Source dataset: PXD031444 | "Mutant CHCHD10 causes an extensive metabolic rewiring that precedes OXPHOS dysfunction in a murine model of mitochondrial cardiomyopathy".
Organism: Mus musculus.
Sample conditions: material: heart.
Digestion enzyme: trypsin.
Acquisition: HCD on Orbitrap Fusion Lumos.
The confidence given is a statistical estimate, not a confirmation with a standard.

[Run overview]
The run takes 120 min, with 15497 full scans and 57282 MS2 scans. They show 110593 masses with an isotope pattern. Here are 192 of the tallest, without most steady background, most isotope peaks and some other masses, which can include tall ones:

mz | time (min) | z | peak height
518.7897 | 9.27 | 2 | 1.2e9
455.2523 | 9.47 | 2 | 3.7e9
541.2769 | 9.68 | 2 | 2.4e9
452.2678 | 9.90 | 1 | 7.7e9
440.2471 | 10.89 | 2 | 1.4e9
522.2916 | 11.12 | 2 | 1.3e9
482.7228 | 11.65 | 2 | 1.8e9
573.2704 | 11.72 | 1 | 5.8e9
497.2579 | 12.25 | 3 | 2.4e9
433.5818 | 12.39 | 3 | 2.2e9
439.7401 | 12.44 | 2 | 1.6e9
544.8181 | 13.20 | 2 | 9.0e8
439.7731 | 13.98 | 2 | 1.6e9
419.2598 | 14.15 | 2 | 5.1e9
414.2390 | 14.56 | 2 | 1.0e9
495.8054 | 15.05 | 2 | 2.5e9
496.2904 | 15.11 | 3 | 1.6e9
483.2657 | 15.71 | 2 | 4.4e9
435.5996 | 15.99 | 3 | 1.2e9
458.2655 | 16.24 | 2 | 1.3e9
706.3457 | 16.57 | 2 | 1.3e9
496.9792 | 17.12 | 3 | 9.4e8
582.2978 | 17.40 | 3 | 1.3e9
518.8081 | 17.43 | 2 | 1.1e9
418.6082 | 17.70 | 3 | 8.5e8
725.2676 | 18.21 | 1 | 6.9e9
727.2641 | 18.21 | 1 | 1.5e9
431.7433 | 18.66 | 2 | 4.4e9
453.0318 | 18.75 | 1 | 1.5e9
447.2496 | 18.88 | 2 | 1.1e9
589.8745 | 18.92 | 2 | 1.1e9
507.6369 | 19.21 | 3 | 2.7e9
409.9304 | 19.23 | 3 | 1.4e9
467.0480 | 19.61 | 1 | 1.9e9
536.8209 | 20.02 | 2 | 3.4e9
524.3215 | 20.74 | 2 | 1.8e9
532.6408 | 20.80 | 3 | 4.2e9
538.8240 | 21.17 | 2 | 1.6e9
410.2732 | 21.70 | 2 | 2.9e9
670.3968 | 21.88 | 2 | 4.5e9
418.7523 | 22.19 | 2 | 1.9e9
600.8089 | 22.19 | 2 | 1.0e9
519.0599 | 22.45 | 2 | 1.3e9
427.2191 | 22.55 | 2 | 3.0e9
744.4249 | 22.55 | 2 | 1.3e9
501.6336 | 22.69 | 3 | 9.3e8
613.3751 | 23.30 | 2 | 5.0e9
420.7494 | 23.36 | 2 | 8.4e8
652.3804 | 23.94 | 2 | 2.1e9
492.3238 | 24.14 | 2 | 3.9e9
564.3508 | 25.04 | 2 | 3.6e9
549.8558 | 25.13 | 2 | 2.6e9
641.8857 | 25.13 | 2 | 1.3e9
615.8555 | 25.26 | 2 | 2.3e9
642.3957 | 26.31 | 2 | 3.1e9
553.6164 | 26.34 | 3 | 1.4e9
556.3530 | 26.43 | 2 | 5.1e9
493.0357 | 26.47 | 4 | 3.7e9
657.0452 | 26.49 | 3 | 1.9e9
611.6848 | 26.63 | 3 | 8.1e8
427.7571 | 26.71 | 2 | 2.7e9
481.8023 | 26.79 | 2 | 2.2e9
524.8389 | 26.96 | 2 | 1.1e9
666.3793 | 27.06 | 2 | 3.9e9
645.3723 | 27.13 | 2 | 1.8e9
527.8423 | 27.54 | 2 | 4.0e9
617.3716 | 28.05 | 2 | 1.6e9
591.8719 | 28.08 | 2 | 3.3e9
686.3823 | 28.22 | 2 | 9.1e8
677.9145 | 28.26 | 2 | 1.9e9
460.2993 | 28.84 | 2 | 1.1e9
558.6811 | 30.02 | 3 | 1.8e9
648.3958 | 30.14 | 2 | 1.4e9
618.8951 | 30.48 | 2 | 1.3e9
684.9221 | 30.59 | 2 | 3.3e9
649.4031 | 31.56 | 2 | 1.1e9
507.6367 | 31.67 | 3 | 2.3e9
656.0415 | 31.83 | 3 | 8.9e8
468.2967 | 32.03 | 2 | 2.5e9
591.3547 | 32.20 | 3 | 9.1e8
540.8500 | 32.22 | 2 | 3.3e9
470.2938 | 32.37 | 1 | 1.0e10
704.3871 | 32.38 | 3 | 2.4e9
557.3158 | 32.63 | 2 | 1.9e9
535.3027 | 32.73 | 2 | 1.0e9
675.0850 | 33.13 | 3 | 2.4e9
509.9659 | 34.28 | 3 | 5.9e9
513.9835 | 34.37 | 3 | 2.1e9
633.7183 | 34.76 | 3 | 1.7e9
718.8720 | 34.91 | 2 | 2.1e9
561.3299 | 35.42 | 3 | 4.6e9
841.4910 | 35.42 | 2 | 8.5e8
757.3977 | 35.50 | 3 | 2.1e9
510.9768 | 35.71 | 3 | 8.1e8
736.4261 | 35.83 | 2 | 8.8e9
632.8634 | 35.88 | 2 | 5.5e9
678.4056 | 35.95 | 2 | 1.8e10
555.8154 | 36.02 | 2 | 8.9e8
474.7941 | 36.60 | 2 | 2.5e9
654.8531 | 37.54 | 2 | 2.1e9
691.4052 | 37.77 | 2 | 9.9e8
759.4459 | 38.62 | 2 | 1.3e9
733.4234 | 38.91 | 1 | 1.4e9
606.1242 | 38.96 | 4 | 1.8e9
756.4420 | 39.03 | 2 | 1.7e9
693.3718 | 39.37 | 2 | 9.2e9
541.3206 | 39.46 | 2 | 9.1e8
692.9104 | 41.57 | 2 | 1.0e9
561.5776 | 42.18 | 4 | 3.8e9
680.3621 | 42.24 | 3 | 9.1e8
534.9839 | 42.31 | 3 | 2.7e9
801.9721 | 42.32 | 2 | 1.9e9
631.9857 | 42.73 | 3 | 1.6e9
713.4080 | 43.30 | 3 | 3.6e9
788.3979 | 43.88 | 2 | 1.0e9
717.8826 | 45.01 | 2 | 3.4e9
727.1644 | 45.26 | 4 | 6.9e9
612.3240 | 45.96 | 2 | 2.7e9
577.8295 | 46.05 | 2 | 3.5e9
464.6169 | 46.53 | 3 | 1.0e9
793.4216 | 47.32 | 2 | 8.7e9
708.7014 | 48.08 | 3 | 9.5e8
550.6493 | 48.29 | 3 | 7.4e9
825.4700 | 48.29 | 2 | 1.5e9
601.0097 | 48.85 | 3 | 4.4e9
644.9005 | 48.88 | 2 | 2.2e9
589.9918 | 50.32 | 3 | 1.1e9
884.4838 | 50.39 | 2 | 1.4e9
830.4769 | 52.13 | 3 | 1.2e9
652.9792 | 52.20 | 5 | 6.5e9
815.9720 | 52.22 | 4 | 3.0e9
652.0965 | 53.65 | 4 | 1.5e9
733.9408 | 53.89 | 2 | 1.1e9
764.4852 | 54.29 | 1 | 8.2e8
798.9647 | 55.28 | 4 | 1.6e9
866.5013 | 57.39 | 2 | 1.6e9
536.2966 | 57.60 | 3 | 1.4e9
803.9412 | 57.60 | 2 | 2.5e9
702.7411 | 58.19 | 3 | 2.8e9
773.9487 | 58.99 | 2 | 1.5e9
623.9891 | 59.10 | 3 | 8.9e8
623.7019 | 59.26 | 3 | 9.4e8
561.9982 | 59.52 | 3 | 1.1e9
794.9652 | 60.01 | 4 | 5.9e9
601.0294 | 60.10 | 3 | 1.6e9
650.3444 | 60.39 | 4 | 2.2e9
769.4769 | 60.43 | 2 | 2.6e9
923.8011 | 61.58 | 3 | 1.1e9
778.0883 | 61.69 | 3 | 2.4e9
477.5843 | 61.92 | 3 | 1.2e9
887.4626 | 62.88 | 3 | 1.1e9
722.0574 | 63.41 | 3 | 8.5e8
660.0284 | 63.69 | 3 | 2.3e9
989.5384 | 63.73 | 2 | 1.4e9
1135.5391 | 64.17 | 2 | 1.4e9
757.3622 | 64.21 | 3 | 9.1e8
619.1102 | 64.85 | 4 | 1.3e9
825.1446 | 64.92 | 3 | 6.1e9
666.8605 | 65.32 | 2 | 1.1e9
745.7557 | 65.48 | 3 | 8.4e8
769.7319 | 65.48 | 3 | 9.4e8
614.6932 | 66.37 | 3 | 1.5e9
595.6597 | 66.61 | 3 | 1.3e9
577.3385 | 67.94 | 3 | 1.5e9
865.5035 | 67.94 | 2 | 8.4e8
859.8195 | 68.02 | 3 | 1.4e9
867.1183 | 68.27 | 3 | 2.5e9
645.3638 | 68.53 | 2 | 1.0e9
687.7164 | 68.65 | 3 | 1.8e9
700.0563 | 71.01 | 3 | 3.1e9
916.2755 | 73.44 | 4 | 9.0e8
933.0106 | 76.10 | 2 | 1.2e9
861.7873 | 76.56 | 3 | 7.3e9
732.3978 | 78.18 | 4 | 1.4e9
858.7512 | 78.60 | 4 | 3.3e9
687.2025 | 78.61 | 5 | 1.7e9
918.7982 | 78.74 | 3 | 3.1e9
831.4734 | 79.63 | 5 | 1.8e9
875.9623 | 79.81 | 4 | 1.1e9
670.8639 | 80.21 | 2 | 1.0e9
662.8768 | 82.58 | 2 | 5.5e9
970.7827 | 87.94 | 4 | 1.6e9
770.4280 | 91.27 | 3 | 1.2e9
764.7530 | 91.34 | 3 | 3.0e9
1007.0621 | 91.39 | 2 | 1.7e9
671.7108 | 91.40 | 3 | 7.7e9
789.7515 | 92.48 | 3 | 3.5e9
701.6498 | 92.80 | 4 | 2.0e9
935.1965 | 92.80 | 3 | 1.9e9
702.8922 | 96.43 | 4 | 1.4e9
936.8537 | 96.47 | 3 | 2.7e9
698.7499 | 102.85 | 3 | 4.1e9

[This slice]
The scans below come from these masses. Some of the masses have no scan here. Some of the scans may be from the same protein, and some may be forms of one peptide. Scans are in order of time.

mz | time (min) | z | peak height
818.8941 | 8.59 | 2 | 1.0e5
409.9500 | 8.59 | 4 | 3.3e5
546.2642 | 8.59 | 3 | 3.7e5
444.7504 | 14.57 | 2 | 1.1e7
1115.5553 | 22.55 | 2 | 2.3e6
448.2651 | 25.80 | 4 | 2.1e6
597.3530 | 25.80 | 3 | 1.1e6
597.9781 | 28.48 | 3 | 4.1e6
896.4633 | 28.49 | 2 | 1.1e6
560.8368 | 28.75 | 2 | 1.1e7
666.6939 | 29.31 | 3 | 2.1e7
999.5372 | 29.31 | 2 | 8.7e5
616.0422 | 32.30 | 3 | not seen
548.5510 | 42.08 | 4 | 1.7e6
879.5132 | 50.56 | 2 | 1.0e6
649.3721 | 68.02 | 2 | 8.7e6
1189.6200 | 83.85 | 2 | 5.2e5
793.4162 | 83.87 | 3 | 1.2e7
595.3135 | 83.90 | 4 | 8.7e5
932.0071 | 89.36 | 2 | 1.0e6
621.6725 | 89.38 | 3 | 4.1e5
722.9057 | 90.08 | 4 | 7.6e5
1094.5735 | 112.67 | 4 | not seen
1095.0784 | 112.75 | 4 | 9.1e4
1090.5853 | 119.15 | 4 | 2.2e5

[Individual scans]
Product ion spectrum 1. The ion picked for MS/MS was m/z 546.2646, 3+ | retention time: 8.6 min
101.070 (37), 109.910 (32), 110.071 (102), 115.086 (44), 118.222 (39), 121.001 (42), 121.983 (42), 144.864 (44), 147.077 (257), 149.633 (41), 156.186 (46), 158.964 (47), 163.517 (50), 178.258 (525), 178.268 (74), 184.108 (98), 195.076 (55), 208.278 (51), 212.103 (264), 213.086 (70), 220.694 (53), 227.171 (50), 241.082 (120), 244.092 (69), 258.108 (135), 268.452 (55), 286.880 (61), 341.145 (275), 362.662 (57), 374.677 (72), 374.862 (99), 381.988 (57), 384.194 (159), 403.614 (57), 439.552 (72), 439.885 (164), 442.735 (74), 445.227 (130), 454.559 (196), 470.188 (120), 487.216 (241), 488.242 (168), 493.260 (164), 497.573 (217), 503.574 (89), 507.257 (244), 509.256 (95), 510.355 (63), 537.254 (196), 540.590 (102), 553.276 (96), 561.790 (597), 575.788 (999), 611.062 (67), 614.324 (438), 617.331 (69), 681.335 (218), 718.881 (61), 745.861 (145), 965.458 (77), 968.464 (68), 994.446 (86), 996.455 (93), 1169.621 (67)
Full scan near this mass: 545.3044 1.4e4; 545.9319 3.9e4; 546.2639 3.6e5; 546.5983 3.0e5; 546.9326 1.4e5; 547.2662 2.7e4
Best hit: [TMTpro]-HGDNREHPNEQ (confidence 0.99)
Interpreted peaks:
101.070 37 Imm-Q
109.910 32 ?
110.071 102 Imm-H
115.086 44 ?
118.222 39 ?
121.001 42 ?
121.983 42 ?
144.864 44 ?
147.077 257 y1
149.633 41 ?
156.186 46 ?
158.964 47 ?
163.517 50 ?
178.258 525 ?
178.268 74 ?
184.108 98 ?
195.076 55 ?
208.278 51 ?
212.103 264 ?
213.086 70 ?
220.694 53 ?
227.171 50 ?
241.082 120 ?
244.092 69 ?
258.108 135 y2-H2O
268.452 55 ?
286.880 61 ?
341.145 275 internal PNE
362.662 57 ?
374.677 72 ?
374.862 99 ?
381.988 57 ?
384.194 159 ?
403.614 57 ?
439.552 72 ?
439.885 164 ?
442.735 74 b5 2+
445.227 130 ?
454.559 196 ?
470.188 120 y4-NH3
487.216 241 y4
488.242 168 ?
493.260 164 ?
497.573 217 ?
503.574 89 ?
507.257 244 b6 2+
509.256 95 ?
510.355 63 ?
537.254 196 internal NREH
540.590 102 parent-NH3 3+
553.276 96 ?
561.790 597 ?
575.788 999 b7 2+
611.062 67 ?
614.324 438 b3
617.331 69 ?
681.335 218 b9 2+
718.881 61 ?
745.861 145 b10 2+
965.458 77 ?
968.464 68 ?
994.446 86 ?
996.455 93 ?
1169.621 67 ?

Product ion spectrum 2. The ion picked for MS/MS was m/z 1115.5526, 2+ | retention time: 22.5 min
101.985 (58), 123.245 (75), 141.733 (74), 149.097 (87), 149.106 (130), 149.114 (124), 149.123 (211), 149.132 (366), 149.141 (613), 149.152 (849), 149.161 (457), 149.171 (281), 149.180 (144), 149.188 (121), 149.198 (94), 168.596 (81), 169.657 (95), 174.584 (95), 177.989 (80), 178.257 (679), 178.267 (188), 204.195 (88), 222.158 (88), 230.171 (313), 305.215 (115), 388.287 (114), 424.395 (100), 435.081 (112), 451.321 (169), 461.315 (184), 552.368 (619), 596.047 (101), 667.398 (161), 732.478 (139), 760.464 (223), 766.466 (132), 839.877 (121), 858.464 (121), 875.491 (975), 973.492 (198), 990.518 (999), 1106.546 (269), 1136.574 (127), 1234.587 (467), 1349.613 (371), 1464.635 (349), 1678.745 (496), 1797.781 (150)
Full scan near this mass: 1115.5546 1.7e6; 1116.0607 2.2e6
Best hit: [TMTpro]-RVAEDDEDDDVDTK[TMTpro] (confidence 0.99)
Interpreted peaks:
101.985 58 ?
123.245 75 ?
141.733 74 ?
149.097 87 ?
149.106 130 ?
149.114 124 ?
149.123 211 ?
149.132 366 ?
149.141 613 ?
149.152 849 ?
149.161 457 ?
149.171 281 ?
149.180 144 ?
149.188 121 ?
149.198 94 ?
168.596 81 ?
169.657 95 ?
174.584 95 ?
177.989 80 ?
178.257 679 ?
178.267 188 ?
204.195 88 ?
222.158 88 ?
230.171 313 ?
305.215 115 cleaved tag
388.287 114 ?
424.395 100 ?
435.081 112 ?
451.321 169 y1
461.315 184 b1
552.368 619 y2
596.047 101 ?
667.398 161 y3
732.478 139 ?
760.464 223 b4
766.466 132 y4
839.877 121 b12 2+
858.464 121 b5-NH3
875.491 975 b5
973.492 198 b6-NH3
990.518 999 b6
1106.546 269 parent-H2O 2+
1136.574 127 ?
1234.587 467 b8
1349.613 371 b9
1464.635 349 b10
1678.745 496 b12
1797.781 150 ?

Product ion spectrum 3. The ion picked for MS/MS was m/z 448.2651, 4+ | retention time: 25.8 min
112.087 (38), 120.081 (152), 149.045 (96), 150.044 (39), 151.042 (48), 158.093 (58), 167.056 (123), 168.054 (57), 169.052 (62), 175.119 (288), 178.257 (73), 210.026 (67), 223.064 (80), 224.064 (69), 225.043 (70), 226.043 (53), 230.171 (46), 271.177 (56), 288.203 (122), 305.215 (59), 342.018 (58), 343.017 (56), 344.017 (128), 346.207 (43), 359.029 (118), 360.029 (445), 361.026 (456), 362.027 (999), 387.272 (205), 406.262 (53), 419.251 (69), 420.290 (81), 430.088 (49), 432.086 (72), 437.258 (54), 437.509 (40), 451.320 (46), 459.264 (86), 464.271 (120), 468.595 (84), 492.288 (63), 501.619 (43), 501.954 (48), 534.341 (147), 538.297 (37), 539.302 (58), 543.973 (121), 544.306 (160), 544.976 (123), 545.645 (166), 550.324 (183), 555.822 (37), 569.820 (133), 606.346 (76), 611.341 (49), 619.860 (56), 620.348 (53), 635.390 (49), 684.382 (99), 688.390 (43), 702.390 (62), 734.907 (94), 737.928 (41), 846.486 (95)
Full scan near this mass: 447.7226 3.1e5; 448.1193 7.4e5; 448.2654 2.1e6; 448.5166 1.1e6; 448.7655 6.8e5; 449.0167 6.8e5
Best hit: [TMTpro]-TERPRPNTFVIR (confidence 0.99)
Interpreted peaks:
112.087 38 Imm-R-NH3
120.081 152 Imm-F
149.045 96 ?
150.044 39 ?
151.042 48 ?
158.093 58 y1-NH3
167.056 123 ?
168.054 57 ?
169.052 62 ?
175.119 288 y1
178.257 73 ?
210.026 67 ?
223.064 80 ?
224.064 69 ?
225.043 70 ?
226.043 53 ?
230.171 46 ?
271.177 56 y2-NH3
288.203 122 y2
305.215 59 cleaved tag
342.018 58 ?
343.017 56 ?
344.017 128 ?
346.207 43 b3 2+
359.029 118 ?
360.029 445 ?
361.026 456 ?
362.027 999 ?
387.272 205 y3
406.262 53 b1
419.251 69 y10 3+
420.290 81 ?
430.088 49 ?
432.086 72 ?
437.258 54 ?
437.509 40 ?
451.320 46 ?
459.264 86 ?
464.271 120 b5-NH3 2+
468.595 84 b9 3+
492.288 63 ?
501.619 43 b10 3+
501.954 48 b10 3+ M+1
534.341 147 y4
538.297 37 ?
539.302 58 internal ERPR
543.973 121 ?
544.306 160 ?
544.976 123 ?
545.645 166 ?
550.324 183 y9 2+
555.822 37 ?
569.820 133 b7-NH3 2+
606.346 76 ?
611.341 49 ?
619.860 56 ?
620.348 53 b8-NH3 2+
635.390 49 y5
684.382 99 y11-NH3 2+
688.390 43 ?
702.390 62 b9 2+
734.907 94 ?
737.928 41 ?
846.486 95 y7

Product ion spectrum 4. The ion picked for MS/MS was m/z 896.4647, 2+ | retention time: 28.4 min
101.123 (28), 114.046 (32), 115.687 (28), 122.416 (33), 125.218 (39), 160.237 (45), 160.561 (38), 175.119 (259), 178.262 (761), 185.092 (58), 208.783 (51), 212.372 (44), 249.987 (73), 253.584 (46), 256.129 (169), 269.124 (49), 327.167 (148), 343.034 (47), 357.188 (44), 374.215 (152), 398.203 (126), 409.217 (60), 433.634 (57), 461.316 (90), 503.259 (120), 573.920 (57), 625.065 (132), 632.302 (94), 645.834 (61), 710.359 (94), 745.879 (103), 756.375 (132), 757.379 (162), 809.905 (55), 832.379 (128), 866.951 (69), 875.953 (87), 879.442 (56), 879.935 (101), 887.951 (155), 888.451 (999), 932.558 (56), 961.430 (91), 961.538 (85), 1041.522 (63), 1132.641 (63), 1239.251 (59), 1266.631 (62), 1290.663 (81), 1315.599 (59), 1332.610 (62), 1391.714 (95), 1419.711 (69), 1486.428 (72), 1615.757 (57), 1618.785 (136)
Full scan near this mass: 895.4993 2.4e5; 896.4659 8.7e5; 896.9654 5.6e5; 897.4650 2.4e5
Best hit: [TMTpro]-RQLEEAEEEAQR (confidence 0.99)
Interpreted peaks:
101.123 28 ?
114.046 32 ?
115.687 28 ?
122.416 33 ?
125.218 39 ?
160.237 45 ?
160.561 38 ?
175.119 259 y1
178.262 761 ?
185.092 58 ?
208.783 51 ?
212.372 44 ?
249.987 73 ?
253.584 46 ?
256.129 169 ?
269.124 49 ?
327.167 148 ?
343.034 47 ?
357.188 44 y3-NH3
374.215 152 y3
398.203 126 ?
409.217 60 ?
433.634 57 ?
461.316 90 b1
503.259 120 y4
573.920 57 ?
625.065 132 ?
632.302 94 y5
645.834 61 ?
710.359 94 ?
745.879 103 ?
756.375 132 ?
757.379 162 ?
809.905 55 ?
832.379 128 y7
866.951 69 ?
875.953 87 ?
879.442 56 ?
879.935 101 ?
887.951 155 parent-NH3 2+
888.451 999 ?
932.558 56 ?
961.430 91 y8
961.538 85 ?
1041.522 63 ?
1132.641 63 ?
1239.251 59 ?
1266.631 62 ?
1290.663 81 ?
1315.599 59 ?
1332.610 62 ?
1391.714 95 ?
1419.711 69 ?
1486.428 72 ?
1615.757 57 ?
1618.785 136 ?

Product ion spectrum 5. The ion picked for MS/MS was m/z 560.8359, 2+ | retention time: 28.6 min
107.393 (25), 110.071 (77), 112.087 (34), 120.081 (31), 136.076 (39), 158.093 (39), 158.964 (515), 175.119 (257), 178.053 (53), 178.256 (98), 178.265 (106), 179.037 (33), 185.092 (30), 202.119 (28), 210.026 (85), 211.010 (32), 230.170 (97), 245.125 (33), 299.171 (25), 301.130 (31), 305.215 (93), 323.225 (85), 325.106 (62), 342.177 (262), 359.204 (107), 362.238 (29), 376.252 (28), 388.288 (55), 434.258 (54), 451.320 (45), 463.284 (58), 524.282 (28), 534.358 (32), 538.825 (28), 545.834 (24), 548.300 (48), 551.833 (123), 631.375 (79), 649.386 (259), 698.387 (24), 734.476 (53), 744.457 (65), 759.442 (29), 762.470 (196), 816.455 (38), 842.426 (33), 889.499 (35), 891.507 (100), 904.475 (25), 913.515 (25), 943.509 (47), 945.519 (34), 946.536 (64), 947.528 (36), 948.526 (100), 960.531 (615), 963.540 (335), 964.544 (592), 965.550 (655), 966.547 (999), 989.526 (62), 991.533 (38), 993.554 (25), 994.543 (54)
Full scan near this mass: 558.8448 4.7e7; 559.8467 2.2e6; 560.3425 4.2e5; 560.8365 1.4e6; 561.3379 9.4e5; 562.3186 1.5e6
Best hit: [TMTpro]-GTVSLPSR (confidence 0.98)
Interpreted peaks:
107.393 25 ?
110.071 77 ?
112.087 34 Imm-R-NH3
120.081 31 ?
136.076 39 ?
158.093 39 y1-NH3
158.964 515 ?
175.119 257 y1
178.053 53 ?
178.256 98 ?
178.265 106 ?
179.037 33 ?
185.092 30 ?
202.119 28 ?
210.026 85 ?
211.010 32 ?
230.170 97 ?
245.125 33 y2-NH3
299.171 25 ?
301.130 31 ?
305.215 93 cleaved tag
323.225 85 ?
325.106 62 ?
342.177 262 y3-NH3
359.204 107 y3
362.238 29 b1
376.252 28 ?
388.288 55 ?
434.258 54 ?
451.320 45 ?
463.284 58 b2
524.282 28 ?
534.358 32 a3
538.825 28 ?
545.834 24 ?
548.300 48 ?
551.833 123 parent-H2O 2+
631.375 79 b4-H2O
649.386 259 b4
698.387 24 ?
734.476 53 a5
744.457 65 b5-H2O
759.442 29 y7
762.470 196 b5
816.455 38 ?
842.426 33 ?
889.499 35 ?
891.507 100 ?
904.475 25 ?
913.515 25 ?
943.509 47 ?
945.519 34 ?
946.536 64 ?
947.528 36 ?
948.526 100 ?
960.531 615 ?
963.540 335 ?
964.544 592 ?
965.550 655 ?
966.547 999 ?
989.526 62 ?
991.533 38 ?
993.554 25 ?
994.543 54 ?

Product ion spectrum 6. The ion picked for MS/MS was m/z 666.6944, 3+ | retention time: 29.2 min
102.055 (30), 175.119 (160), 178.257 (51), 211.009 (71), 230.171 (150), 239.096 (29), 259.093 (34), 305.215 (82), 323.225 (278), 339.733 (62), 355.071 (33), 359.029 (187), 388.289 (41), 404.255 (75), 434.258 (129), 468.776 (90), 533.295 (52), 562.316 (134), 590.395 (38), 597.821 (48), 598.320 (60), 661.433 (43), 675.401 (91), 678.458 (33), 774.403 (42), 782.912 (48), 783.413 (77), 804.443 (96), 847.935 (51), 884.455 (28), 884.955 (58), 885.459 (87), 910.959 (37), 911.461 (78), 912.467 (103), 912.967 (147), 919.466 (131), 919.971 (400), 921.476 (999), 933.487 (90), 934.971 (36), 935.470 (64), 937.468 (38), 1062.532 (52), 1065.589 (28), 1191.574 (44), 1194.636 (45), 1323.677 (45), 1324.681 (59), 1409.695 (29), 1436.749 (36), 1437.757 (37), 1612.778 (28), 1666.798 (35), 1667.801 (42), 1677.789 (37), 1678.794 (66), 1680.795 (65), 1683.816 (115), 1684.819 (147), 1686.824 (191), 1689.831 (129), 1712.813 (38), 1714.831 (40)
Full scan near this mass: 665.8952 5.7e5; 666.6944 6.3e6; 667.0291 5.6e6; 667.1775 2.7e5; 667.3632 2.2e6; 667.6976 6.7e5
Best hit: [TMTpro]-EQLEEEEEAK[TMTpro]R (confidence 0.99)
Interpreted peaks:
102.055 30 Imm-E
175.119 160 y1
178.257 51 ?
211.009 71 ?
230.171 150 ?
239.096 29 ?
259.093 34 ?
305.215 82 cleaved tag
323.225 278 ?
339.733 62 y3 2+
355.071 33 ?
359.029 187 ?
388.289 41 ?
404.255 75 y4 2+
434.258 129 b1
468.776 90 y5 2+
533.295 52 y6 2+
562.316 134 b2
590.395 38 y2-NH3
597.821 48 y7 2+
598.320 60 y7 2+ M+1
661.433 43 y3-NH3
675.401 91 b3
678.458 33 y3
774.403 42 y10-NH3 2+
782.912 48 y10 2+
783.413 77 y10 2+ M+1
804.443 96 b4
847.935 51 ?
884.455 28 ?
884.955 58 ?
885.459 87 ?
910.959 37 ?
911.461 78 ?
912.467 103 ?
912.967 147 ?
919.466 131 ?
919.971 400 ?
921.476 999 ?
933.487 90 b5
934.971 36 ?
935.470 64 ?
937.468 38 ?
1062.532 52 b6
1065.589 28 y6
1191.574 44 b7
1194.636 45 y7
1323.677 45 y8
1324.681 59 y8 M+1
1409.695 29 ?
1436.749 36 y9
1437.757 37 y9 M+1
1612.778 28 ?
1666.798 35 ?
1667.801 42 ?
1677.789 37 ?
1678.794 66 ?
1680.795 65 ?
1683.816 115 ?
1684.819 147 ?
1686.824 191 ?
1689.831 129 ?
1712.813 38 ?
1714.831 40 ?

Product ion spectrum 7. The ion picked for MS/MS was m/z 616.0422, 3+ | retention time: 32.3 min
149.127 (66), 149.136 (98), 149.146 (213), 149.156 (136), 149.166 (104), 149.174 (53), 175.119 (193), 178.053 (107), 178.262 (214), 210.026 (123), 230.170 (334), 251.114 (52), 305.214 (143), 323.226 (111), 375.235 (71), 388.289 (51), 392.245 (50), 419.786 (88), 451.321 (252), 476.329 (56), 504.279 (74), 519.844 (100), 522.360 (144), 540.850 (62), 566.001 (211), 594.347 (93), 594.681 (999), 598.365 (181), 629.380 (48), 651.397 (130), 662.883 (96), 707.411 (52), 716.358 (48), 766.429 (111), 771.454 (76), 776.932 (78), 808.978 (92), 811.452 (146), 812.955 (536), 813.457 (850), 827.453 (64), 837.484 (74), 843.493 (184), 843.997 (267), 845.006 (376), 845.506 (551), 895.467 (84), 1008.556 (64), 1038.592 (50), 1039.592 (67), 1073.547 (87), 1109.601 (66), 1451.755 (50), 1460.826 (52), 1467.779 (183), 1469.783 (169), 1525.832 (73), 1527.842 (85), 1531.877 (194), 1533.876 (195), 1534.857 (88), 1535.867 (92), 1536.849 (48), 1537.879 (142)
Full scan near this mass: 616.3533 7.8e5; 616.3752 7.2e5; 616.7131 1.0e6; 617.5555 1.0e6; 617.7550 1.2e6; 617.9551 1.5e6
Best hit: [TMTpro]-K[TMTpro]TLEDEAK[TMTpro] (confidence 0.90)
Interpreted peaks:
149.127 66 ?
149.136 98 ?
149.146 213 ?
149.156 136 ?
149.166 104 ?
149.174 53 ?
175.119 193 ?
178.053 107 ?
178.262 214 ?
210.026 123 ?
230.170 334 ?
251.114 52 ?
305.214 143 cleaved tag
323.226 111 ?
375.235 71 ?
388.289 51 ?
392.245 50 ?
419.786 88 b2 2+
451.321 252 y1
476.329 56 b3 2+
504.279 74 ?
519.844 100 ?
522.360 144 y2
540.850 62 b4 2+
566.001 211 ?
594.347 93 ?
594.681 999 ?
598.365 181 b5 2+
629.380 48 ?
651.397 130 y3
662.883 96 b6 2+
707.411 52 ?
716.358 48 ?
766.429 111 y4
771.454 76 ?
776.932 78 ?
808.978 92 ?
811.452 146 ?
812.955 536 ?
813.457 850 ?
827.453 64 ?
837.484 74 ?
843.493 184 ?
843.997 267 ?
845.006 376 ?
845.506 551 ?
895.467 84 y5
1008.556 64 y6
1038.592 50 ?
1039.592 67 ?
1073.547 87 ?
1109.601 66 y7
1451.755 50 ?
1460.826 52 ?
1467.779 183 ?
1469.783 169 ?
1525.832 73 ?
1527.842 85 ?
1531.877 194 ?
1533.876 195 ?
1534.857 88 ?
1535.867 92 ?
1536.849 48 ?
1537.879 142 ?

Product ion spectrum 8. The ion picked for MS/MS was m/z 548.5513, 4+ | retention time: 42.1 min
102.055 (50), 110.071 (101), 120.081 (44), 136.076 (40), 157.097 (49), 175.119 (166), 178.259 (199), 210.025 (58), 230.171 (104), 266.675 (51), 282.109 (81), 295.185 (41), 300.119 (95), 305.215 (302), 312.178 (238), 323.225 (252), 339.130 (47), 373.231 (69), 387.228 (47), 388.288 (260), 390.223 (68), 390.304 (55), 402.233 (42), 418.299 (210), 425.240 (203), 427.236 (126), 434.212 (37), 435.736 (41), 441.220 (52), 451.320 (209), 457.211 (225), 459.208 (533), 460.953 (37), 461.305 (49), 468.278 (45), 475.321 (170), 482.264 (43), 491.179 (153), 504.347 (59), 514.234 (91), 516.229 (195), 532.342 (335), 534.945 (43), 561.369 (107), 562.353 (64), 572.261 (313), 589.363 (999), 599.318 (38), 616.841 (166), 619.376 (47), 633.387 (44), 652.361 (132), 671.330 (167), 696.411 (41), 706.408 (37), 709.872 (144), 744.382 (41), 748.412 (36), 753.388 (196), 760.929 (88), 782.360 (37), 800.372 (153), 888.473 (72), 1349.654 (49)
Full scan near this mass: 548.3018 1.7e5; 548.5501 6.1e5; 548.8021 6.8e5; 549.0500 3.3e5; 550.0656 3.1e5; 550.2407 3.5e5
Best hit: [TMTpro]-LGGGPSDAK[TMTpro]EVMEHR (confidence 0.99)
Interpreted peaks:
102.055 50 Imm-E
110.071 101 Imm-H
120.081 44 ?
136.076 40 ?
157.097 49 ?
175.119 166 y1
178.259 199 ?
210.025 58 ?
230.171 104 ?
266.675 51 ?
282.109 81 internal PSD-H2O
295.185 41 ?
300.119 95 internal PSD
305.215 302 cleaved tag
312.178 238 y2
323.225 252 ?
339.130 47 ?
373.231 69 ?
387.228 47 ?
388.288 260 ?
390.223 68 ?
390.304 55 a1
402.233 42 ?
418.299 210 b1
425.240 203 ?
427.236 126 ?
434.212 37 ?
435.736 41 ?
441.220 52 y3
451.320 209 ?
457.211 225 ?
459.208 533 ?
460.953 37 ?
461.305 49 ?
468.278 45 ?
475.321 170 b2
482.264 43 ?
491.179 153 ?
504.347 59 a3
514.234 91 ?
516.229 195 ?
532.342 335 b3
534.945 43 y11 3+
561.369 107 a4
562.353 64 internal K[TMTpro]E
572.261 313 y4
589.363 999 b4
599.318 38 ?
616.841 166 y7 2+
619.376 47 internal DAK[TMTpro]
633.387 44 internal AK[TMTpro]E
652.361 132 y8 2+
671.330 167 y5
696.411 41 b9 2+
706.408 37 internal SDAK[TMTpro]
709.872 144 y9 2+
744.382 41 y10-H2O 2+
748.412 36 internal DAK[TMTpro]E
753.388 196 y10 2+
760.929 88 b10 2+
782.360 37 y6-H2O
800.372 153 y6
888.473 72 b7
1349.654 49 ?

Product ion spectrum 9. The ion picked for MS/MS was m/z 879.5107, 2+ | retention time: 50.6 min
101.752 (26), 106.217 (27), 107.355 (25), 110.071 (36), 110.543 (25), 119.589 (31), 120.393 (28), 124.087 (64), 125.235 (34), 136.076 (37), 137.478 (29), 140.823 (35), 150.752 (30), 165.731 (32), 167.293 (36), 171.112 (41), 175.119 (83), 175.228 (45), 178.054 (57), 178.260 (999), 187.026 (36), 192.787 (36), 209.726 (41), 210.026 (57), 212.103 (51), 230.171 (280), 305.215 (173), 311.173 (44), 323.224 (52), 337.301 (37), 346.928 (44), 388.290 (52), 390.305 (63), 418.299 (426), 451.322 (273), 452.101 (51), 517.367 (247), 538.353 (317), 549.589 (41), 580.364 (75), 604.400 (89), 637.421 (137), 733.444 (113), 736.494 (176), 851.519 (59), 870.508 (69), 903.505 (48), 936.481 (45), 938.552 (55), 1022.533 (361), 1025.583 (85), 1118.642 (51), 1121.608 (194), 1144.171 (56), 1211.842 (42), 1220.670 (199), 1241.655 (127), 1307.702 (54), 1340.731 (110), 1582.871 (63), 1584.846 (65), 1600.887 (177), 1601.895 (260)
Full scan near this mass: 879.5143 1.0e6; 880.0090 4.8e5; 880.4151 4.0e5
Best hit: [TMTpro]-LVSESSDVVSK[TMTpro] (confidence 0.99)
Interpreted peaks:
101.752 26 ?
106.217 27 ?
107.355 25 ?
110.071 36 ?
110.543 25 ?
119.589 31 ?
120.393 28 ?
124.087 64 ?
125.235 34 ?
136.076 37 ?
137.478 29 ?
140.823 35 ?
150.752 30 ?
165.731 32 ?
167.293 36 ?
171.112 41 ?
175.119 83 ?
175.228 45 ?
178.054 57 ?
178.260 999 ?
187.026 36 ?
192.787 36 ?
209.726 41 ?
210.026 57 ?
212.103 51 ?
230.171 280 ?
305.215 173 cleaved tag
311.173 44 ?
323.224 52 ?
337.301 37 ?
346.928 44 ?
388.290 52 ?
390.305 63 a1
418.299 426 b1
451.322 273 y1
452.101 51 ?
517.367 247 b2
538.353 317 y2
549.589 41 ?
580.364 75 ?
604.400 89 b3
637.421 137 y3
733.444 113 b4
736.494 176 y4
851.519 59 y5
870.508 69 parent-H2O 2+
903.505 48 ?
936.481 45 ?
938.552 55 y6
1022.533 361 b7
1025.583 85 y7
1118.642 51 ?
1121.608 194 b8
1144.171 56 ?
1211.842 42 ?
1220.670 199 b9
1241.655 127 y9
1307.702 54 b10
1340.731 110 y10
1582.871 63 ?
1584.846 65 ?
1600.887 177 ?
1601.895 260 ?

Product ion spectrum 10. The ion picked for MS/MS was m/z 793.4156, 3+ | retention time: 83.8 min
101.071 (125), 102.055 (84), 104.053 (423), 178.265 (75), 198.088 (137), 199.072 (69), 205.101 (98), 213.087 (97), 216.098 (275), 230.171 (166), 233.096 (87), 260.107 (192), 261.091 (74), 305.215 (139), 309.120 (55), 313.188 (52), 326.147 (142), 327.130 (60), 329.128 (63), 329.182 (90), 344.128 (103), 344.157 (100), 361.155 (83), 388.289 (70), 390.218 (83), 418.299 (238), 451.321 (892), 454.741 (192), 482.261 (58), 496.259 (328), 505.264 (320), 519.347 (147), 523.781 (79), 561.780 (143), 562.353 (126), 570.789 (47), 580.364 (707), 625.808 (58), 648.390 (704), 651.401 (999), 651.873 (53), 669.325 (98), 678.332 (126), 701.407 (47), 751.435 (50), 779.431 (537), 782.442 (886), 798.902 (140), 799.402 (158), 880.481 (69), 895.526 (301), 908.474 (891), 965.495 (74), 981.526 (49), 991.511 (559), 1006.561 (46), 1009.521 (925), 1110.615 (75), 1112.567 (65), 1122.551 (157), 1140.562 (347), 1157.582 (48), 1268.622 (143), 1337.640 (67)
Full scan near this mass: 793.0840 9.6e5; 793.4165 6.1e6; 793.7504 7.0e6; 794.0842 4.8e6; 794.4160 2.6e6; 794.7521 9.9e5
Best hit: [TMTpro]-LTEMETMQSQLMAEK[TMTpro] (confidence 0.99)
Interpreted peaks:
101.071 125 Imm-Q
102.055 84 Imm-E
104.053 423 Imm-M
178.265 75 ?
198.088 137 internal QS-H2O
199.072 69 ?
205.101 98 internal TM-CO
213.087 97 ?
216.098 275 internal QS
230.171 166 ?
233.096 87 internal TM
260.107 192 internal MQ
261.091 74 internal EM
305.215 139 cleaved tag
309.120 55 ?
313.188 52 ?
326.147 142 internal QSQ-H2O
327.130 60 ?
329.128 63 ?
329.182 90 internal SQL
344.128 103 ?
344.157 100 internal QSQ
361.155 83 internal TMQ
388.289 70 ?
390.218 83 ?
418.299 238 b1
451.321 892 y1
454.741 192 ?
482.261 58 ?
496.259 328 ?
505.264 320 ?
519.347 147 b2
523.781 79 ?
561.780 143 ?
562.353 126 y2-H2O
570.789 47 ?
580.364 707 y2
625.808 58 ?
648.390 704 b3
651.401 999 y3
651.873 53 ?
669.325 98 ?
678.332 126 ?
701.407 47 ?
751.435 50 a4
779.431 537 b4
782.442 886 y4
798.902 140 ?
799.402 158 ?
880.481 69 a5
895.526 301 y5
908.474 891 b5
965.495 74 ?
981.526 49 a6
991.511 559 b6-H2O
1006.561 46 y6-NH3
1009.521 925 b6
1110.615 75 y7
1112.567 65 a7
1122.551 157 b7-H2O
1140.562 347 b7
1157.582 48 ?
1268.622 143 b8
1337.640 67 b9-H2O

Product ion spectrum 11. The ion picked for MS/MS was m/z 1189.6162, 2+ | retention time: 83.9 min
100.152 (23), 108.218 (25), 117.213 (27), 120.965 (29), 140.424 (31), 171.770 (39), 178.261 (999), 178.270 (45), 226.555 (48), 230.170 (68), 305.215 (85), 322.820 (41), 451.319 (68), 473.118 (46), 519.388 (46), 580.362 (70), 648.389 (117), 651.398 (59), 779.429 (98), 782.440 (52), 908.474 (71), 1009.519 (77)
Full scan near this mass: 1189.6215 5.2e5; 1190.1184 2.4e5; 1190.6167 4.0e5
Same neutral mass as scan 10, at another charge and at about the same time. The peaks in common include scan 10's b3, b4, b5, b6, y1, y2, y3 and y4.
Best hit: [TMTpro]-LTEMETMQSQLMAEK[TMTpro] (confidence 0.99)
Interpreted peaks:
100.152 23 ?
108.218 25 ?
117.213 27 ?
120.965 29 ?
140.424 31 ?
171.770 39 ?
178.261 999 ?
178.270 45 ?
226.555 48 ?
230.170 68 ?
305.215 85 cleaved tag
322.820 41 ?
451.319 68 y1
473.118 46 ?
519.388 46 ?
580.362 70 y2
648.389 117 b3
651.398 59 y3
779.429 98 b4
782.440 52 y4
908.474 71 b5
1009.519 77 b6

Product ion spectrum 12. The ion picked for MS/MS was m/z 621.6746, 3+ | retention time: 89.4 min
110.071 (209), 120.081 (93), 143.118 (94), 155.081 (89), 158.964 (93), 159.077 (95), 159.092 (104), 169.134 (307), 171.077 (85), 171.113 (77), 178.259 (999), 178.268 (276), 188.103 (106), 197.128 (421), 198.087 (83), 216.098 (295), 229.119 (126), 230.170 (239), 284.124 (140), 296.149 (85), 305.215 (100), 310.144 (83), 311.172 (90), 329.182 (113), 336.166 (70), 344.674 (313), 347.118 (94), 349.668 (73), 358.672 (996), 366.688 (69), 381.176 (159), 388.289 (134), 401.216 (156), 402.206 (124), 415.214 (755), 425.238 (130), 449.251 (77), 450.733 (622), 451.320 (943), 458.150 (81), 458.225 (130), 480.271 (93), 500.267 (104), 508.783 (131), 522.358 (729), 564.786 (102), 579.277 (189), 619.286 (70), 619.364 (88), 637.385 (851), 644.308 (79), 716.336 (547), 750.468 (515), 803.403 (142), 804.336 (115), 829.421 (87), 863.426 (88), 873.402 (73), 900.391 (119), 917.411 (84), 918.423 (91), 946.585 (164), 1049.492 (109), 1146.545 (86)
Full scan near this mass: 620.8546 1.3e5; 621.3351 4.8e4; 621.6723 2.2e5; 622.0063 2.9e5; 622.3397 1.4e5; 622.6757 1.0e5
Best hit: NTLEWC[Carbamidomethyl]LPVIDAK[TMTpro] (confidence 0.99)
Interpreted peaks:
110.071 209 ?
120.081 93 ?
143.118 94 ?
155.081 89 ?
158.964 93 ?
159.077 95 ?
159.092 104 Imm-W
169.134 307 ?
171.077 85 ?
171.113 77 ?
178.259 999 ?
178.268 276 ?
188.103 106 a2
197.128 421 ?
198.087 83 b2-H2O
216.098 295 b2
229.119 126 ?
230.170 239 ?
284.124 140 ?
296.149 85 ?
305.215 100 cleaved tag
310.144 83 ?
311.172 90 b3-H2O
329.182 113 b3
336.166 70 ?
344.674 313 ?
347.118 94 ?
349.668 73 ?
358.672 996 ?
366.688 69 ?
381.176 159 ?
388.289 134 ?
401.216 156 ?
402.206 124 ?
415.214 755 ?
425.238 130 internal PVID
449.251 77 ?
450.733 622 ?
451.320 943 y1
458.150 81 ?
458.225 130 b4
480.271 93 ?
500.267 104 ?
508.783 131 ?
522.358 729 y2
564.786 102 ?
579.277 189 ?
619.286 70 ?
619.364 88 ?
637.385 851 y3
644.308 79 b5
716.336 547 ?
750.468 515 y4
803.403 142 ?
804.336 115 b6
829.421 87 ?
863.426 88 ?
873.402 73 ?
900.391 119 b7-NH3
917.411 84 b7
918.423 91 ?
946.585 164 y6
1049.492 109 ?
1146.545 86 ?

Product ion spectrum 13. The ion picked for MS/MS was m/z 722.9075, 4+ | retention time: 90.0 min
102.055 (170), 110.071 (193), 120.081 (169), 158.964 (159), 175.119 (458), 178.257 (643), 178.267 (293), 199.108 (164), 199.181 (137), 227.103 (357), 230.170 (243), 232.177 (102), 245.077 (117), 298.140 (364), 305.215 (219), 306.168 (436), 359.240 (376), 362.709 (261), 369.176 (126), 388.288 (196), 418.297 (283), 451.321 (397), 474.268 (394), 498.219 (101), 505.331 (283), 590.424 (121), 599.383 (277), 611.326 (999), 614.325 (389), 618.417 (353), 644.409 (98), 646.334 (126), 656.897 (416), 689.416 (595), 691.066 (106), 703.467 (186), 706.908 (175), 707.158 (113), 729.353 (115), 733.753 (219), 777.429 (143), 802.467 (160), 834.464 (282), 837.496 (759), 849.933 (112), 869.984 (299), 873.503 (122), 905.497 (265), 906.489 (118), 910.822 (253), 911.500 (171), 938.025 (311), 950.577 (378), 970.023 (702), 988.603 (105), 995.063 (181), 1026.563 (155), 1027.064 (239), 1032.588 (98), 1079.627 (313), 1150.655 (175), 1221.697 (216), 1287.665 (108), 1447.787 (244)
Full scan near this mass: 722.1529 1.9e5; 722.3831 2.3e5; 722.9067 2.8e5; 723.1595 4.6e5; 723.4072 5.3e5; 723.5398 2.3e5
Best hit: [TMTpro]-LSIM[Oxidation]K[TMTpro]DEPEAAELILHDALR (confidence 0.99)
Interpreted peaks:
102.055 170 Imm-E
110.071 193 Imm-H
120.081 169 ?
158.964 159 ?
175.119 458 y1
178.257 643 ?
178.267 293 ?
199.108 164 internal EP-CO
199.181 137 ?
227.103 357 internal EP
230.170 243 ?
232.177 102 ?
245.077 117 internal DE
298.140 364 internal PEA
305.215 219 cleaved tag
306.168 436 y5 2+
359.240 376 y3
362.709 261 y6 2+
369.176 126 internal PEAA
388.288 196 ?
418.297 283 b1
451.321 397 ?
474.268 394 y4
498.219 101 internal PEAAE
505.331 283 b2
590.424 121 a3
599.383 277 b5 2+
611.326 999 y5
614.325 389 ?
618.417 353 b3
644.409 98 ?
646.334 126 ?
656.897 416 b6 2+
689.416 595 ?
691.066 106 ?
703.467 186 ?
706.908 175 parent-CH4SO 4+
707.158 113 parent-CH4SO 4+ M+1
729.353 115 ?
733.753 219 ?
777.429 143 ?
802.467 160 ?
834.464 282 b9 2+
837.496 759 y7
849.933 112 ?
869.984 299 b10 2+
873.503 122 ?
905.497 265 b11 2+
906.489 118 ?
910.822 253 ?
911.500 171 ?
938.025 311 ?
950.577 378 y8
970.023 702 b12 2+
988.603 105 ?
995.063 181 ?
1026.563 155 b13 2+
1027.064 239 b13 2+ M+1
1032.588 98 ?
1079.627 313 y9
1150.655 175 y10
1221.697 216 y11
1287.665 108 ?
1447.787 244 y13

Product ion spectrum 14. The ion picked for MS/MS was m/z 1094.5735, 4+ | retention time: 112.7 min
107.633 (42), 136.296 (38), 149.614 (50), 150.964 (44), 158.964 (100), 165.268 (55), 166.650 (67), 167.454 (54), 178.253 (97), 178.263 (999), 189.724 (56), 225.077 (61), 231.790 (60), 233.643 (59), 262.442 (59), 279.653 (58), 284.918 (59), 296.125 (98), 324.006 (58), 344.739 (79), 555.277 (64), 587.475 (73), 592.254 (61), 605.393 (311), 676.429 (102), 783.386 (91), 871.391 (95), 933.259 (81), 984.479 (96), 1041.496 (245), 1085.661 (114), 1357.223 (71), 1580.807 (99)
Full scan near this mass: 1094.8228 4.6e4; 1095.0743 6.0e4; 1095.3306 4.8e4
Best hit: [TMTpro]-FC[Carbamidomethyl]SGDLGPESILPDTQLLDPM[Oxidation]LAEAPTTPLAQAPGK[TMTpro] (confidence 0.60)
Interpreted peaks:
107.633 42 ?
136.296 38 ?
149.614 50 ?
150.964 44 ?
158.964 100 ?
165.268 55 ?
166.650 67 ?
167.454 54 ?
178.253 97 ?
178.263 999 ?
189.724 56 ?
225.077 61 ?
231.790 60 ?
233.643 59 ?
262.442 59 ?
279.653 58 ?
284.918 59 ?
296.125 98 ?
324.006 58 ?
344.739 79 ?
555.277 64 internal PDTQL
587.475 73 ?
592.254 61 ?
605.393 311 y3
676.429 102 y4
783.386 91 ?
871.391 95 b5
933.259 81 ?
984.479 96 b6
1041.496 245 b7
1085.661 114 y8
1357.223 71 ?
1580.807 99 ?

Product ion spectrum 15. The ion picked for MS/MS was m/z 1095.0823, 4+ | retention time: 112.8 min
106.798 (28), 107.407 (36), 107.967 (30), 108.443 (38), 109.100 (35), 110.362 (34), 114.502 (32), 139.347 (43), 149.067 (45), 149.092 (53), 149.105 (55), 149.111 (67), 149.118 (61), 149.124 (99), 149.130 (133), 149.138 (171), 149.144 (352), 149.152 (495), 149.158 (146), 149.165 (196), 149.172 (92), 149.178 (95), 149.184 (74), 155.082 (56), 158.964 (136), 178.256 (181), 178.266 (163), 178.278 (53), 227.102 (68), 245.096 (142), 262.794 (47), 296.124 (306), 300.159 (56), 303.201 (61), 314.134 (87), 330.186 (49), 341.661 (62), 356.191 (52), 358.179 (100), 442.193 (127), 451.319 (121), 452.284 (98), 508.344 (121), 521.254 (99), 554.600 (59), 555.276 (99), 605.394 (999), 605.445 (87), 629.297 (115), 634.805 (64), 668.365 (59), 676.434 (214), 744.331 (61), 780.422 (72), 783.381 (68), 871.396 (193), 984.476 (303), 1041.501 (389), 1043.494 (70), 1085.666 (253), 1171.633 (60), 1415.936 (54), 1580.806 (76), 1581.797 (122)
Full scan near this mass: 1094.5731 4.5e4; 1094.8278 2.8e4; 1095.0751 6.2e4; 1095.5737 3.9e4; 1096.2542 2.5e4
Best hit: [TMTpro]-FC[Carbamidomethyl]SGDLGPESILPDTQLLDPM[Oxidation]LAEAPTTPLAQAPGK[TMTpro] via the M+2 peak (confidence 0.60); else [TMTpro]-FC[Carbamidomethyl]SGDLGPESILP[Oxidation]DTQLLDPMLAEAPTTPLAQAPGK[TMTpro] via the M+2 peak (confidence 0.10); else [TMTpro]-FC[Carbamidomethyl]SGDLGPESILPDTQLLDPMLAEAP[Oxidation]TTPLAQAPGK[TMTpro] via the M+2 peak (confidence 0.10); else [TMTpro]-FC[Carbamidomethyl]SGDLGPESILPDTQLLDP[Oxidation]MLAEAPTTPLAQAPGK[TMTpro] via the M+2 peak (confidence 0.10)
The site of the modification is ambiguous.
Interpreted peaks under the best match:
106.798 28 ?
107.407 36 ?
107.967 30 ?
108.443 38 ?
109.100 35 ?
110.362 34 ?
114.502 32 ?
139.347 43 ?
149.067 45 ?
149.092 53 ?
149.105 55 ?
149.111 67 ?
149.118 61 ?
149.124 99 ?
149.130 133 ?
149.138 171 ?
149.144 352 ?
149.152 495 ?
149.158 146 ?
149.165 196 ?
149.172 92 ?
149.178 95 ?
149.184 74 ?
155.082 56 ?
158.964 136 ?
178.256 181 ?
178.266 163 ?
178.278 53 ?
227.102 68 ?
245.096 142 ?
262.794 47 ?
296.124 306 internal PES-H2O
300.159 56 internal PTT
303.201 61 y3 2+
314.134 87 internal PES
330.186 49 ?
341.661 62 ?
356.191 52 ?
358.179 100 internal PM[Oxidation]L
442.193 127 internal PDTQ
451.319 121 y1
452.284 98 b1
508.344 121 y2
521.254 99 ?
554.600 59 ?
555.276 99 internal PDTQL
605.394 999 y3
605.445 87 ?
629.297 115 internal PM[Oxidation]LAEA
634.805 64 ?
668.365 59 internal PDTQLL
676.434 214 y4
744.331 61 ?
780.422 72 ?
783.381 68 ?
871.396 193 b5
984.476 303 b6
1041.501 389 b7
1043.494 70 ?
1085.666 253 y8
1171.633 60 ?
1415.936 54 ?
1580.806 76 b12
1581.797 122 b12 M+1

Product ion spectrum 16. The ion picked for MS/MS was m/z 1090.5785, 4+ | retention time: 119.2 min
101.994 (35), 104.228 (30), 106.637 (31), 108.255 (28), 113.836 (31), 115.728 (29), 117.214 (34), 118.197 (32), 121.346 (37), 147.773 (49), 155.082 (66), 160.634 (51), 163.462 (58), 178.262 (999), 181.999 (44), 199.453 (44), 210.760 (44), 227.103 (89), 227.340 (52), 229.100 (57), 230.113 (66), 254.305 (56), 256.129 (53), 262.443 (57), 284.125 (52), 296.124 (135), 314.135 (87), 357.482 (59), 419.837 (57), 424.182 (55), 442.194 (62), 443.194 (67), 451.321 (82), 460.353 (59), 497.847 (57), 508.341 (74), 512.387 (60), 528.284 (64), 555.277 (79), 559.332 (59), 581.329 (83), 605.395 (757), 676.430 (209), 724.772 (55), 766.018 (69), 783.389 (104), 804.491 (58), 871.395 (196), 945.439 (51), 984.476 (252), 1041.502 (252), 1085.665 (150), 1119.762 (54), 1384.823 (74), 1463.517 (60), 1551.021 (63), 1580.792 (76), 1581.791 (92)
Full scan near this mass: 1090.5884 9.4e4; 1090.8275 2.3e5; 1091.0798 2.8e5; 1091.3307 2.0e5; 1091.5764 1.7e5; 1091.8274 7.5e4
Best hit: [TMTpro]-FC[Carbamidomethyl]SGDLGPESILPDTQLLDPMLAEAPTTPLAQAPGK[TMTpro] (confidence 0.90)
Interpreted peaks:
101.994 35 ?
104.228 30 ?
106.637 31 ?
108.255 28 ?
113.836 31 ?
115.728 29 ?
117.214 34 ?
118.197 32 ?
121.346 37 ?
147.773 49 ?
155.082 66 ?
160.634 51 ?
163.462 58 ?
178.262 999 ?
181.999 44 ?
199.453 44 ?
210.760 44 ?
227.103 89 ?
227.340 52 ?
229.100 57 ?
230.113 66 ?
254.305 56 ?
256.129 53 ?
262.443 57 ?
284.125 52 internal GPE
296.124 135 internal PES-H2O
314.135 87 internal PES
357.482 59 ?
419.837 57 ?
424.182 55 ?
442.194 62 internal PDTQ
443.194 67 ?
451.321 82 y1
460.353 59 ?
497.847 57 ?
508.341 74 y2
512.387 60 ?
528.284 64 ?
555.277 79 internal PDTQL
559.332 59 ?
581.329 83 internal PTTPLA
605.395 757 y3
676.430 209 y4
724.772 55 ?
766.018 69 ?
783.389 104 ?
804.491 58 y5
871.395 196 b5
945.439 51 ?
984.476 252 b6
1041.502 252 b7
1085.665 150 y8
1119.762 54 ?
1384.823 74 y11
1463.517 60 ?
1551.021 63 ?
1580.792 76 b12
1581.791 92 b12 M+1

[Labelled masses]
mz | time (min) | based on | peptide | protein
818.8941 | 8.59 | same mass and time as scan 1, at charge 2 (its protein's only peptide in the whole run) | [TMTpro]-HGDNREHPNEQ | Ctbp2 (rests on one peptide)
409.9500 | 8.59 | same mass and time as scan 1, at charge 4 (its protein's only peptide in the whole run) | [TMTpro]-HGDNREHPNEQ | Ctbp2 (rests on one peptide)
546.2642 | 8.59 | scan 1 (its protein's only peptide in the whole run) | [TMTpro]-HGDNREHPNEQ | Ctbp2 (rests on one peptide)
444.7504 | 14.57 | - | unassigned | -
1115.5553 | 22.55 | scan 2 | [TMTpro]-RVAEDDEDDDVDTK[TMTpro] | Ptma
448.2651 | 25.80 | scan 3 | [TMTpro]-TERPRPNTFVIR | Akt2
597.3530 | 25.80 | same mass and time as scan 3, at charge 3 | [TMTpro]-TERPRPNTFVIR | Akt2
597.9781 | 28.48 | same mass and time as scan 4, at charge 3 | [TMTpro]-RQLEEAEEEAQR | Myh9
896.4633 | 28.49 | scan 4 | [TMTpro]-RQLEEAEEEAQR | Myh9
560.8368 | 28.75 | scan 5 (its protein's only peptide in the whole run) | [TMTpro]-GTVSLPSR | Cox15 (rests on one peptide)
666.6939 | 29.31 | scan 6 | [TMTpro]-EQLEEEEEAK[TMTpro]R | Myh9
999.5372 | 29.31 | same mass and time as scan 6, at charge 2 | [TMTpro]-EQLEEEEEAK[TMTpro]R | Myh9
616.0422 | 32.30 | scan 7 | [TMTpro]-K[TMTpro]TLEDEAK[TMTpro] | Myh9
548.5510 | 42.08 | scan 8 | [TMTpro]-LGGGPSDAK[TMTpro]EVMEHR | Akt2
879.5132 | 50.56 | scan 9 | [TMTpro]-LVSESSDVVSK[TMTpro] | Krt8 (or a close relative)
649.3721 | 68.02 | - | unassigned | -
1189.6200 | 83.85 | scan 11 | [TMTpro]-LTEMETMQSQLMAEK[TMTpro] | Myh9
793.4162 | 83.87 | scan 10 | [TMTpro]-LTEMETMQSQLMAEK[TMTpro] | Myh9
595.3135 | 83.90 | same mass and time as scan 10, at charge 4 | [TMTpro]-LTEMETMQSQLMAEK[TMTpro] | Myh9
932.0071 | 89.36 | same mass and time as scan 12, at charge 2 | NTLEWC[Carbamidomethyl]LPVIDAK[TMTpro] | Arcn1
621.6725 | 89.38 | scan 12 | NTLEWC[Carbamidomethyl]LPVIDAK[TMTpro] | Arcn1
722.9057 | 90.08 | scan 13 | [TMTpro]-LSIM[Oxidation]K[TMTpro]DEPEAAELILHDALR | Ttc19
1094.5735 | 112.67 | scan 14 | [TMTpro]-FC[Carbamidomethyl]SGDLGPESILPDTQLLDPM[Oxidation]LAEAPTTPLAQAPGK[TMTpro] (uncertain) | Slc27a1, if the peptide is right
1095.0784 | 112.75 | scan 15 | [TMTpro]-FC[Carbamidomethyl]SGDLGPESILPDTQLLDPM[Oxidation]LAEAPTTPLAQAPGK[TMTpro] via the M+2 peak (site uncertain) | Slc27a1
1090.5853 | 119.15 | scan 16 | [TMTpro]-FC[Carbamidomethyl]SGDLGPESILPDTQLLDPMLAEAPTTPLAQAPGK[TMTpro] | Slc27a1

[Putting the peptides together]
- Scans 3 and 8: 2 peptides of RAC-beta serine/threonine-protein kinase (Akt2, Q60823). These scans cover residues 65-76 and 393-407 of its 481 residues.
- Scans 4, 6, 7, 10 and 11: 4 peptides of Myosin-9 (Myh9, Q8VDD5). These scans cover residues 868-882, 1174-1181, 1343-1353 and 1877-1888 of its 1960 residues.